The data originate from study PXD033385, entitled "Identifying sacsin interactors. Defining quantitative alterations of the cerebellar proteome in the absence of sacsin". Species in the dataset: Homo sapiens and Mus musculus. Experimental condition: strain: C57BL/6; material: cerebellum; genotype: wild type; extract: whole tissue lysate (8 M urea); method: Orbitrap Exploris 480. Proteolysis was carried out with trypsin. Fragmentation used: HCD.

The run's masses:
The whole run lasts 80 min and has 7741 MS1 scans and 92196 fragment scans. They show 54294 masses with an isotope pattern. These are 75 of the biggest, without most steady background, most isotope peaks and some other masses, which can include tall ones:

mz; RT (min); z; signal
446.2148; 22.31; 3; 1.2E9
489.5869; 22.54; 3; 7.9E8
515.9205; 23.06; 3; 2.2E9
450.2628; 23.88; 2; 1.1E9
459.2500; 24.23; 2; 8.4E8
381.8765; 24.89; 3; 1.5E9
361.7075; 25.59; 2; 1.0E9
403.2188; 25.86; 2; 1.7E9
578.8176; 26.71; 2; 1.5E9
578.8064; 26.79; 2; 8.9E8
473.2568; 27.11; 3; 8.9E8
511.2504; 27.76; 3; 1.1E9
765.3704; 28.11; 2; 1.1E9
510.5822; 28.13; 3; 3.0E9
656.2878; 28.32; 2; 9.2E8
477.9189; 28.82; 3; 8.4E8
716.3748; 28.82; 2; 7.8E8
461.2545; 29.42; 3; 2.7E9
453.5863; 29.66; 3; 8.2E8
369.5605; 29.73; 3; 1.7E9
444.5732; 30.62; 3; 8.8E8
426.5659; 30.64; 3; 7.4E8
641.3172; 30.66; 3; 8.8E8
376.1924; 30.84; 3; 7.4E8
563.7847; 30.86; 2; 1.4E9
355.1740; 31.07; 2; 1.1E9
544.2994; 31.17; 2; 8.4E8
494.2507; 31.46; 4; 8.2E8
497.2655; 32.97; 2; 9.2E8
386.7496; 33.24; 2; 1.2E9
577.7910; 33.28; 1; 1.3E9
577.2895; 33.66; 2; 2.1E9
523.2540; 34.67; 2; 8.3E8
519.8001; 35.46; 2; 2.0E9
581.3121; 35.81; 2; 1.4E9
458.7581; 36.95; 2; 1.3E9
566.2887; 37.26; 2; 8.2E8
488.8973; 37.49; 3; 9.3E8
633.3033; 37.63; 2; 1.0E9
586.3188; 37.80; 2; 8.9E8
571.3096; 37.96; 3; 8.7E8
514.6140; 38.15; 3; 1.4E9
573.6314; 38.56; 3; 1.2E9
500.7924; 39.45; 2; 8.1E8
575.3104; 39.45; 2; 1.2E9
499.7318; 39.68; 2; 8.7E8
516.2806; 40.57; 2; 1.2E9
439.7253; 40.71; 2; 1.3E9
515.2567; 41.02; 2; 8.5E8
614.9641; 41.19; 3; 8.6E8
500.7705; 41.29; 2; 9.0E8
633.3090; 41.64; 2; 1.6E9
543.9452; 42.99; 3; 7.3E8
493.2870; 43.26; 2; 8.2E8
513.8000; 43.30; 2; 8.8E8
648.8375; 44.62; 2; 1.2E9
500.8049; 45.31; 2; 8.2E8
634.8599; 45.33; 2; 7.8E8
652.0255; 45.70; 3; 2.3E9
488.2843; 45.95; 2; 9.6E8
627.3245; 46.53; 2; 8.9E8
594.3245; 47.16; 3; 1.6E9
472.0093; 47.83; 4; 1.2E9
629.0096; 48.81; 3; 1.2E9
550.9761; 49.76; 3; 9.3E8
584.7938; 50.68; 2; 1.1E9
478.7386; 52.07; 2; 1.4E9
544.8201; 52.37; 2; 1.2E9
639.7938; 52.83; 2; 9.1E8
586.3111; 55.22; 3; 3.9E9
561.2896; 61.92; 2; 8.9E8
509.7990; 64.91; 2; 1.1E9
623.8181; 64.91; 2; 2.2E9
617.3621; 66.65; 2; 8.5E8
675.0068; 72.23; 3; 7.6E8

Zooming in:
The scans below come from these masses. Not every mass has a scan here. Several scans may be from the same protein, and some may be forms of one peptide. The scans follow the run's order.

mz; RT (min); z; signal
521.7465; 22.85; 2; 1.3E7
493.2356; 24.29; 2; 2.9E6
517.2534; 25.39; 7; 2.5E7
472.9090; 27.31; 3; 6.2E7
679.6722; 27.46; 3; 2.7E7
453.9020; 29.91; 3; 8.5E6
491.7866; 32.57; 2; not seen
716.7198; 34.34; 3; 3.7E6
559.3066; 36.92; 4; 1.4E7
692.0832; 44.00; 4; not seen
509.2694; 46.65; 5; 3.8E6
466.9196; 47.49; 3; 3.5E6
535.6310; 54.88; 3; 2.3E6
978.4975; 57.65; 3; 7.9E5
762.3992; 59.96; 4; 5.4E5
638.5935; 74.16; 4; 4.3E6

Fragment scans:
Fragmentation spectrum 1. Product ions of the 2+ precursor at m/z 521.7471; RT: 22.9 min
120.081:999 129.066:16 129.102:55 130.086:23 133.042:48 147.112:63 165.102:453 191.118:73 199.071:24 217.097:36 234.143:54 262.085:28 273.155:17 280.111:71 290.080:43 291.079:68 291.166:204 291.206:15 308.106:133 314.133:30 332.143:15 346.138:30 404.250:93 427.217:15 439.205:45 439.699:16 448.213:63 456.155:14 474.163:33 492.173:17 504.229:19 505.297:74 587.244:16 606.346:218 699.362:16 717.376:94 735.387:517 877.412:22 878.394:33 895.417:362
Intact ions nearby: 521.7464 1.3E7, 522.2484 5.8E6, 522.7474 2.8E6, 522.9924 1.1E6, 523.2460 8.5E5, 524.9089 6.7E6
What each peak is:
* 120.081 = immonium F
* 129.102 = y1-H2O
* 130.086 = y1-NH3
* 133.042 = immonium C(cam)
* 147.112 = y1
* 234.143 = y2
* 262.085 = internal-C(cam)E-CO
* 273.155 = y3-H2O
* 280.111 = a2
* 290.080 = internal-C(cam)E
* 291.166 = y3
* 308.106 = b2
* 314.133 = internal-ETT-H2O
* 332.143 = internal-ETT
* 404.250 = y4
* 439.205 = y8-H2O^2
* 439.699 = y8-NH3^2
* 448.213 = y8^2
* 492.173 = internal-C(cam)ETT
* 505.297 = y5
* 606.346 = y6
* 717.376 = y7-H2O
* 735.387 = y7
* 877.412 = y8-H2O
* 878.394 = y8-NH3
* 895.417 = y8
Match: FC(cam)ETTIGSK
Chance of being right: 99%

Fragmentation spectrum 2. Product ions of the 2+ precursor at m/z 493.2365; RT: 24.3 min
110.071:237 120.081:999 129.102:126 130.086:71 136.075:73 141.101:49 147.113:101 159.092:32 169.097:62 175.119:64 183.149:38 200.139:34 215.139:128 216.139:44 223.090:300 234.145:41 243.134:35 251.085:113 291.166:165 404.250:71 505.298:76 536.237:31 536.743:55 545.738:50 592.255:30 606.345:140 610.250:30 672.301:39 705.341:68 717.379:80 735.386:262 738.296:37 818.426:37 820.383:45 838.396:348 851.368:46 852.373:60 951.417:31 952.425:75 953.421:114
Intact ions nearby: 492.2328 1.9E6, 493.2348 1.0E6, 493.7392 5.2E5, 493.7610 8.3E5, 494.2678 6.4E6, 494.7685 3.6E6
Against scan 1, the neutral mass is about 57.02 Da lighter. Recurring here: scan 1's y1, y2, y3, y4, y5, y6 and y7. Shifted by that mass: that scan's b2 to 251.085, y8 to 838.396.
What each peak is:
* 120.081 = immonium F
* 129.102 = y1-H2O
* 130.086 = y1-NH3
* 147.113 = y1
* 215.139 = internal-TI
* 223.090 = a2
* 234.145 = y2
* 251.085 = b2
* 291.166 = y3
* 404.250 = y4
* 505.298 = y5
* 606.345 = y6
* 717.379 = y7-H2O
* 735.386 = y7
* 820.383 = y8-H2O
* 838.396 = y8
Match: FCETTIGSK
Chance of being right: 99%

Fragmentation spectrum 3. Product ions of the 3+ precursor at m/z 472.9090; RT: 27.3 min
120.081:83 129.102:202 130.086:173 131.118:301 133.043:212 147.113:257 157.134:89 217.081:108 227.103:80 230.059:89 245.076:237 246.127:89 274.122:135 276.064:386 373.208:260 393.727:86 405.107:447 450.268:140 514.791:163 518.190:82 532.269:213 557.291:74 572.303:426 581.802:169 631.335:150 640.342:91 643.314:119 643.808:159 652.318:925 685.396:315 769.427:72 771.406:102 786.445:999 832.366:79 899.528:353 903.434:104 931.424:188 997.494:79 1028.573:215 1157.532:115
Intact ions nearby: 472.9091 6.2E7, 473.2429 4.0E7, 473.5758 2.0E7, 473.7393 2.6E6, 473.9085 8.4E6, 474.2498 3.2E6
What each peak is:
* 129.102 = y1-H2O
* 130.086 = y1-NH3
* 133.043 = immonium C(cam)
* 147.113 = y1
* 217.081 = internal-DE-CO
* 227.103 = internal-PE
* 245.076 = internal-DE
* 246.127 = a2
* 274.122 = b2
* 276.064 = internal-C(cam)D
* 373.208 = y3
* 393.727 = y7^2
* 405.107 = internal-C(cam)DE
* 450.268 = y8^2
* 514.791 = y9^2
* 518.190 = b4
* 572.303 = y10^2
* 643.314 = y11-H2O^2
* 643.808 = y11-NH3^2
* 652.318 = y11^2
* 685.396 = y6
* 786.445 = y7
* 899.528 = y8
* 1028.573 = y9
Match: IC(cam)DEITGRVPEK
Chance of being right: 99%

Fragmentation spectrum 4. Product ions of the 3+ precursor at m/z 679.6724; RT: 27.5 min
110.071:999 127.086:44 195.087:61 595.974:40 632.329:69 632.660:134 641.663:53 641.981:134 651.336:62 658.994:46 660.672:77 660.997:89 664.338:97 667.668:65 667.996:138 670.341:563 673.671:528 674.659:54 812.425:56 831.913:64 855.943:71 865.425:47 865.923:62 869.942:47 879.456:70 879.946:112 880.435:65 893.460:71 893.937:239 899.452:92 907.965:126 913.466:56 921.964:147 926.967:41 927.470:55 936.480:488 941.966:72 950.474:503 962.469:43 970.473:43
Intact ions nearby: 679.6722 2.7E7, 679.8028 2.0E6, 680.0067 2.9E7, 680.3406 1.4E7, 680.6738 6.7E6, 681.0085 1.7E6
What each peak is:
* 127.086 = a2
* 673.671 = precursor-NH3^3
* 893.937 = b18-H2O^2
* 936.480 = b9
Match: GPGDRRAEPC(cam)PGLPAAAMGR as its M+1 isotope
Chance of being right: 40%

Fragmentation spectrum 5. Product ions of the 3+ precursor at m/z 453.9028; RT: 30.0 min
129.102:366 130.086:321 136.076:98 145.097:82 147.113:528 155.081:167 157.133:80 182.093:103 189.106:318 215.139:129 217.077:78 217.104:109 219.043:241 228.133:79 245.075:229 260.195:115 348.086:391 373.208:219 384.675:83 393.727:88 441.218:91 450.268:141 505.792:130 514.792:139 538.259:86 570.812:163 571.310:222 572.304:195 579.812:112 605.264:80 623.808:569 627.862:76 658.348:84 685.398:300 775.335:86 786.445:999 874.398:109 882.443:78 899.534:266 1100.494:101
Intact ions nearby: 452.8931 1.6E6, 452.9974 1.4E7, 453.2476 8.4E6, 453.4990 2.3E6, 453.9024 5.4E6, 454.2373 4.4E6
Against scan 3, the neutral mass is about 57.02 Da lighter. The peaks in common include that scan's y3, y6, y7, y7^2, y8, y8^2, y9^2 and y10^2. Moved by the same mass, divided by the ion's charge: scan 3's y11^2 to 623.808.
What each peak is:
* 129.102 = y1-H2O
* 130.086 = y1-NH3
* 147.113 = y1
* 189.106 = a2
* 215.139 = internal-IT
* 219.043 = internal-CD
* 245.075 = internal-DE
* 348.086 = internal-CDE
* 373.208 = y3
* 393.727 = y7^2
* 450.268 = y8^2
* 514.792 = y9^2
* 572.304 = y10^2
* 623.808 = y11^2
* 685.398 = y6
* 786.445 = y7
* 899.534 = y8
Match: ICDEITGRVPEK
Chance of being right: 99%

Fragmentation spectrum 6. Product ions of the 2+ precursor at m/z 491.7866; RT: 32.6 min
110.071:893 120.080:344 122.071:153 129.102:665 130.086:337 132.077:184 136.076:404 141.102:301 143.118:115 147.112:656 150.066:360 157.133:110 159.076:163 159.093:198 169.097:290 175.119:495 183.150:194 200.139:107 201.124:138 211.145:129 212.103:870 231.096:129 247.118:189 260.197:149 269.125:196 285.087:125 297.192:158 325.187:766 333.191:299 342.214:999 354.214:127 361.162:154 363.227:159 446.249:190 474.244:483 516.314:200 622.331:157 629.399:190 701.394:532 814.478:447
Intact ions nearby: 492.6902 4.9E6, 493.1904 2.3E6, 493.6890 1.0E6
What each peak is:
* 141.102 = a2
* 169.097 = b2
* 175.119 = y1
* 516.314 = y4
* 701.394 = y7
* 814.478 = y8
Match: APLGAGVIER
Chance of being right: 90%

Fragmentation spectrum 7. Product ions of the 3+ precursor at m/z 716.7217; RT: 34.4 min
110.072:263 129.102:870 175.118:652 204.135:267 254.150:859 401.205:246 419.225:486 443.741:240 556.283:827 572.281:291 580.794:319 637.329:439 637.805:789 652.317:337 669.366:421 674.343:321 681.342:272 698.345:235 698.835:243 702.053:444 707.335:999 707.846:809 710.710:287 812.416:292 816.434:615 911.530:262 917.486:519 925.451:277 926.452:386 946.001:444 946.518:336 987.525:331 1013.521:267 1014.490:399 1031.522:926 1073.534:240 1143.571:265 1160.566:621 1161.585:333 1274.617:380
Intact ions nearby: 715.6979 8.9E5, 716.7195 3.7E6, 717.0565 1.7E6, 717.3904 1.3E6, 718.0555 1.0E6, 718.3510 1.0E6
What each peak is:
* 175.118 = y1
* 710.710 = precursor-H2O^3
* 911.530 = y9
* 946.001 = y19^2
* 987.525 = b20^2
Match: TRSYGSTASVRAPLGAGVIER
Chance of being right: 60%

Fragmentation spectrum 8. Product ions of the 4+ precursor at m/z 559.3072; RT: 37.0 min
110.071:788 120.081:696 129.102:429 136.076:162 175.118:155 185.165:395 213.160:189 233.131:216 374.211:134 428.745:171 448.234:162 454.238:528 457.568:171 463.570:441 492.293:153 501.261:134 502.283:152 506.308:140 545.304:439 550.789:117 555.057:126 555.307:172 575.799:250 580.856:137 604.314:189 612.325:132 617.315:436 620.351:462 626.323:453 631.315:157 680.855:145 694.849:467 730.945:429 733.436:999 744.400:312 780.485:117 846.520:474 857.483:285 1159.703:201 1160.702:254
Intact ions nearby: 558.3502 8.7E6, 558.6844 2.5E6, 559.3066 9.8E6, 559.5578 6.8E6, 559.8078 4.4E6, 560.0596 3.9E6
What each peak is:
* 110.071 = immonium H
* 120.081 = immonium F
* 175.118 = y1
* 463.570 = b12^3
* 492.293 = y8^2
* 501.261 = b13^3
* 506.308 = y4
* 575.799 = b10^2
* 617.315 = b11-H2O^2
* 620.351 = y5
* 626.323 = b11^2
* 694.849 = b12^2
* 733.436 = y6
* 846.520 = y7
Match: RRPVMSNHTATHILNFALR
Chance of being right: 90%
Probably co-isolated: M(ox)ILLEVNNR/2 at m/z 559.30, with b3 374.211, y5 631.315, y6 744.400, y7 857.483

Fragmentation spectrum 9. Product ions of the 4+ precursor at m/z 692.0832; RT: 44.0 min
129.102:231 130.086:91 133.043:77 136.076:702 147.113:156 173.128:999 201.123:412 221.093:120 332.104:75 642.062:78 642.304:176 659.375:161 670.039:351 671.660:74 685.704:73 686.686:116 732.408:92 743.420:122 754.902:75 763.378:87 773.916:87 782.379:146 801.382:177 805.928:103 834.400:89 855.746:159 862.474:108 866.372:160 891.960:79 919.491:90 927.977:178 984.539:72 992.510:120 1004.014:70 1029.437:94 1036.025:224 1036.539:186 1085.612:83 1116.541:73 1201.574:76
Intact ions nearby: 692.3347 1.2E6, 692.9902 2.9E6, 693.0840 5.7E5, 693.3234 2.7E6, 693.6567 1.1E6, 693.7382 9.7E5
What each peak is:
* 129.102 = y1-H2O
* 130.086 = y1-NH3
* 133.043 = immonium C(cam)
* 136.076 = immonium Y
* 147.113 = y1
* 173.128 = a2
* 201.123 = b2
* 221.093 = internal-YG
* 332.104 = internal-GGGC(cam)
* 732.408 = y14^2
* 743.420 = y7
* 763.378 = y21^3
* 782.379 = y22^3
* 801.382 = y23^3
* 805.928 = y15^2
* 855.746 = y24^3
* 862.474 = y16^2
* 919.491 = y17-NH3^2
* 927.977 = y17^2
* 992.510 = y18^2
* 1036.025 = y19^2
* 1085.612 = y10
* 1201.574 = y23^2
Match: TVYGGGC(cam)SEMLM(ox)AHAVTQLANRTPGK
Chance of being right: 98%

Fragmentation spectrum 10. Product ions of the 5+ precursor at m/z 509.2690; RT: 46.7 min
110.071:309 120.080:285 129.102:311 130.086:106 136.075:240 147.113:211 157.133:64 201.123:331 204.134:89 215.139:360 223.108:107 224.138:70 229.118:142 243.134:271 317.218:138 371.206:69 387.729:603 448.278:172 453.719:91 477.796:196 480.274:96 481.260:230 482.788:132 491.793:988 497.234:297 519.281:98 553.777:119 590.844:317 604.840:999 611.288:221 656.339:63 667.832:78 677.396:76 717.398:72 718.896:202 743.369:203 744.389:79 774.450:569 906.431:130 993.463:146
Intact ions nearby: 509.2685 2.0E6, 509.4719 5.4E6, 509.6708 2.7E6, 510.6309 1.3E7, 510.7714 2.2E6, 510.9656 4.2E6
What each peak is:
* 110.071 = immonium H
* 129.102 = y1-H2O
* 130.086 = y1-NH3
* 136.075 = immonium Y
* 147.113 = y1
* 201.123 = internal-LS
* 204.134 = y2
* 215.139 = internal-EL-CO
* 229.118 = internal-LD
* 243.134 = internal-EL
* 317.218 = y3
* 448.278 = b8^2
* 453.719 = y8^2
* 482.788 = b9-H2O^2
* 491.793 = b9^2
* 497.234 = y9^2
* 519.281 = y5
* 553.777 = y10^2
* 604.840 = b11^2
* 611.288 = y11^2
* 656.339 = y6
* 667.832 = y12^2
* 718.896 = b13^2
* 743.369 = y7
* 906.431 = y8
* 993.463 = y9
Match: RLLGLRGESPELDLSYSHSDLGK
Chance of being right: 99%

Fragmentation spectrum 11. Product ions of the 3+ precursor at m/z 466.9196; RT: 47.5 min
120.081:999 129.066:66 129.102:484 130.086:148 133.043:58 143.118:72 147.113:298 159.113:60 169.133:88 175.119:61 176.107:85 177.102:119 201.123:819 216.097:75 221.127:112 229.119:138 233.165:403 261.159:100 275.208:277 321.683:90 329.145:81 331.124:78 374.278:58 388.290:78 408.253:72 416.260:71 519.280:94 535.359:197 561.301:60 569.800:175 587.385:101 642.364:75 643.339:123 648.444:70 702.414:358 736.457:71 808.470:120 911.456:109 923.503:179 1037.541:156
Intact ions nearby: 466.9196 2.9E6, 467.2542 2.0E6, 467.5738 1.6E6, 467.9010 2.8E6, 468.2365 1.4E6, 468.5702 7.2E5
What each peak is:
* 120.081 = immonium F
* 129.102 = y1-H2O
* 130.086 = y1-NH3
* 133.043 = immonium C(cam)
* 147.113 = y1
* 216.097 = internal-TN
* 233.165 = a2
* 261.159 = b2
* 275.208 = y2
* 331.124 = internal-TND
* 388.290 = y3
* 519.280 = y8^2
* 535.359 = y4
* 569.800 = y9^2
* 643.339 = y10^2
* 648.444 = y5
* 808.470 = y6
* 923.503 = y7
* 1037.541 = y8
Match: LFTNDC(cam)IFLKK
Chance of being right: 99%

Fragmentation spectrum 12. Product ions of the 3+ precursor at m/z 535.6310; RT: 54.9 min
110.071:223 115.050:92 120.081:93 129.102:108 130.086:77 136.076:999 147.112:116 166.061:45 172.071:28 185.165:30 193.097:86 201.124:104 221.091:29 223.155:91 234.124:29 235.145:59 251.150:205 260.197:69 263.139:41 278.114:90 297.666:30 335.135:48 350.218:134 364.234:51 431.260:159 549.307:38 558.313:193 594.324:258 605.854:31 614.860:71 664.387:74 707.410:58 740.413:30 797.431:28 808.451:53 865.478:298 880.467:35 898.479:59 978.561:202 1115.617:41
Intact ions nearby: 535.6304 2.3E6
What each peak is:
* 110.071 = immonium H
* 115.050 = b2
* 129.102 = y1-H2O
* 130.086 = y1-NH3
* 136.076 = immonium Y
* 147.112 = y1
* 172.071 = internal-GN
* 193.097 = internal-GY-CO
* 221.091 = internal-GY
* 223.155 = internal-LH-CO
* 235.145 = internal-YV-CO
* 251.150 = internal-LH
* 260.197 = y2
* 263.139 = internal-YV
* 278.114 = b3
* 297.666 = y5^2
* 335.135 = internal-YGN
* 350.218 = internal-VLH
* 364.234 = internal-LHI
* 431.260 = y4
* 549.307 = y10-H2O^2
* 558.313 = y10^2
* 594.324 = y5
* 605.854 = y11-H2O^2
* 614.860 = y11^2
* 664.387 = y12^2
* 707.410 = y6
* 740.413 = b7
* 797.431 = b8
* 808.451 = y7
* 865.478 = y8
* 880.467 = b9-H2O
* 898.479 = b9
* 978.561 = y9
* 1115.617 = y10
Match: GGYVLHIGTIYGNLK
Chance of being right: 99%

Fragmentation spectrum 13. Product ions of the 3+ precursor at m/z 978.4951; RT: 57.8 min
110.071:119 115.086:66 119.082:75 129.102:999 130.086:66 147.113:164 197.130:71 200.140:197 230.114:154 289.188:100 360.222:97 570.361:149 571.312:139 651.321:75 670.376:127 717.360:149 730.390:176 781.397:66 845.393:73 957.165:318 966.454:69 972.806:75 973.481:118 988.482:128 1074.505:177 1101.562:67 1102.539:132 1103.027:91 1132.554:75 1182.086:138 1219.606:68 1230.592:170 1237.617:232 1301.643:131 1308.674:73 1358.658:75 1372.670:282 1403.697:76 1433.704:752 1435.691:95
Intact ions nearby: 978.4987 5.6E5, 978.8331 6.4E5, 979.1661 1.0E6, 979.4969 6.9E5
What each peak is:
* 129.102 = y1-H2O
* 130.086 = y1-NH3
* 147.113 = y1
* 197.130 = internal-PV
* 200.140 = b2
* 230.114 = internal-TQ
* 289.188 = y3
* 360.222 = y4
* 570.361 = y6
* 571.312 = b5
* 651.321 = b12^2
* 670.376 = b6
* 717.360 = y13^2
* 730.390 = y7
* 781.397 = y14^2
* 957.165 = precursor-CH4SO^3
* 972.806 = precursor-NH3^3
* 973.481 = y9
* 988.482 = b9
* 1074.505 = y10
* 1101.562 = b10
* 1102.539 = b20^2
* 1132.554 = y21^2
* 1182.086 = y22^2
* 1230.592 = b11
* 1301.643 = b12
* 1308.674 = b13-CH4SO
* 1358.658 = b25^2
* 1372.670 = b13
* 1433.704 = y13
Match: KAEEIVNGM(ox)IEAAKPVYTQDC(cam)PLAAAK
Chance of being right: 99%

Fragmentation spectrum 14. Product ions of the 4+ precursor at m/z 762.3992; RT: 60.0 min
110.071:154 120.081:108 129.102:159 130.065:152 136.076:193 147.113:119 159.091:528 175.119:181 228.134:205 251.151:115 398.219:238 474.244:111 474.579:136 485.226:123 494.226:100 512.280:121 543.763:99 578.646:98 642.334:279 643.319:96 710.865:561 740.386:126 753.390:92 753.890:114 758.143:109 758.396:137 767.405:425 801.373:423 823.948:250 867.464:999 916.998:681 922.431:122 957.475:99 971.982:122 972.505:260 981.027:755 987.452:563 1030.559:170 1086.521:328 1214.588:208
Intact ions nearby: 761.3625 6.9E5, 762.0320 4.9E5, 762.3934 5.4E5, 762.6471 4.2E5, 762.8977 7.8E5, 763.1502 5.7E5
What each peak is:
* 110.071 = immonium H
* 120.081 = immonium F
* 159.091 = immonium W
* 175.119 = y1
* 228.134 = internal-VQ
* 251.151 = internal-LH
* 398.219 = internal-LHF
* 474.244 = y12^3
* 474.579 = y12^3+i
* 485.226 = b8-H2O^2
* 494.226 = b8^2
* 543.763 = b9^2
* 578.646 = y15^3
* 642.334 = y11^2
* 710.865 = y12^2
* 758.143 = precursor-NH3^4
* 758.396 = y13-H2O^2
* 767.405 = y13^2
* 801.373 = b7
* 823.948 = y14^2
* 867.464 = y15^2
* 916.998 = y16^2
* 972.505 = y17-NH3^2
* 981.027 = y17^2
* 987.452 = b8
* 1030.559 = y18^2
* 1086.521 = b9
* 1214.588 = b10
Match: LREDEGTWVQVSLLHFVPTREANGHR
Chance of being right: 90%

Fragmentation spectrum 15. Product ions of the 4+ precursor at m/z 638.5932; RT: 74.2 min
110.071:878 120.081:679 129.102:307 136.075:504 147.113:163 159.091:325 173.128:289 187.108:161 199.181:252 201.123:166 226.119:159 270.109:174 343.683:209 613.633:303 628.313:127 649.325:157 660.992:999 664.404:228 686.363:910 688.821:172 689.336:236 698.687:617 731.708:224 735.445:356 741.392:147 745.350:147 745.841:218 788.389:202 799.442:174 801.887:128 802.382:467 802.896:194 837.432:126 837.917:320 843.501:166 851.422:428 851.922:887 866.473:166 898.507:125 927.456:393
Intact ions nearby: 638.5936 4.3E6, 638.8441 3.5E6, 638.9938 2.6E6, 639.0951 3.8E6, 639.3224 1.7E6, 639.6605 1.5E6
What each peak is:
* 129.102 = y1-H2O
* 147.113 = y1
* 159.091 = immonium W
* 187.108 = a2
* 343.683 = y5^2
* 628.313 = b5
* 649.325 = b12^2
* 686.363 = y5
* 741.392 = b6
* 799.442 = y6
* 898.507 = y7
* 927.456 = b8
Match: DVQREIADLGEALATAVIPQWQK
Chance of being right: 90%

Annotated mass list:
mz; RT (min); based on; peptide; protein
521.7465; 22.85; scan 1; FC(cam)ETTIGSK; Gpd1l
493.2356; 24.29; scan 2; FCETTIGSK; Gpd1l
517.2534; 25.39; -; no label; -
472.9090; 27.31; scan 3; IC(cam)DEITGRVPEK; Gpd1l
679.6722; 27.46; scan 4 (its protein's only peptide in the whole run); GPGDRRAEPC(cam)PGLPAAAMGR as its M+1 isotope (only a guess); KCNC3, if the peptide is right (rests on one peptide)
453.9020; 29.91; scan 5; ICDEITGRVPEK; Gpd1l
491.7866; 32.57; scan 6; APLGAGVIER; Lysmd2
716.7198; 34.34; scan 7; TRSYGSTASVRAPLGAGVIER (uncertain); Lysmd2, if the peptide is right
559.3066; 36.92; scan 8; RRPVMSNHTATHILNFALR; Aars1
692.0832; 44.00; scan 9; TVYGGGC(cam)SEMLM(ox)AHAVTQLANRTPGK; Cct2
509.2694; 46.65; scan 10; RLLGLRGESPELDLSYSHSDLGK; Mag
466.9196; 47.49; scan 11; LFTNDC(cam)IFLKK; Lysmd2
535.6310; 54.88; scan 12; GGYVLHIGTIYGNLK; Aars1
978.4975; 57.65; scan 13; KAEEIVNGM(ox)IEAAKPVYTQDC(cam)PLAAAK; Aars1
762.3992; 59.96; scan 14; LREDEGTWVQVSLLHFVPTREANGHR; Mag
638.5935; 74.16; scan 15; DVQREIADLGEALATAVIPQWQK; Aars1

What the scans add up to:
- Scans 1, 2, 3 and 5: 2 peptides of Glycerol-3-phosphate dehydrogenase 1-like protein (Gpd1l, Q3ULJ0). These scans cover residues 103-114 and 163-171 of its 351 residues.
- Scans 6 and 11: 2 peptides of LysM and putative peptidoglycan-binding domain-containing protein 2 (Lysmd2, G3X915). These scans cover residues 60-69 and 101-111 of its 215 residues. Scan 7 may belong here too.
- Scans 8, 12, 13 and 15: 4 peptides of Alanine--tRNA ligase, cytoplasmic (Aars1, Q8BGQ7). These scans cover residues 570-584, 598-616, 651-677 and 790-812 of its 968 residues.
- Scans 10 and 14: 2 peptides of Myelin-associated glycoprotein (Mag, P20917). These scans cover residues 189-214 and 583-605 of its 627 residues.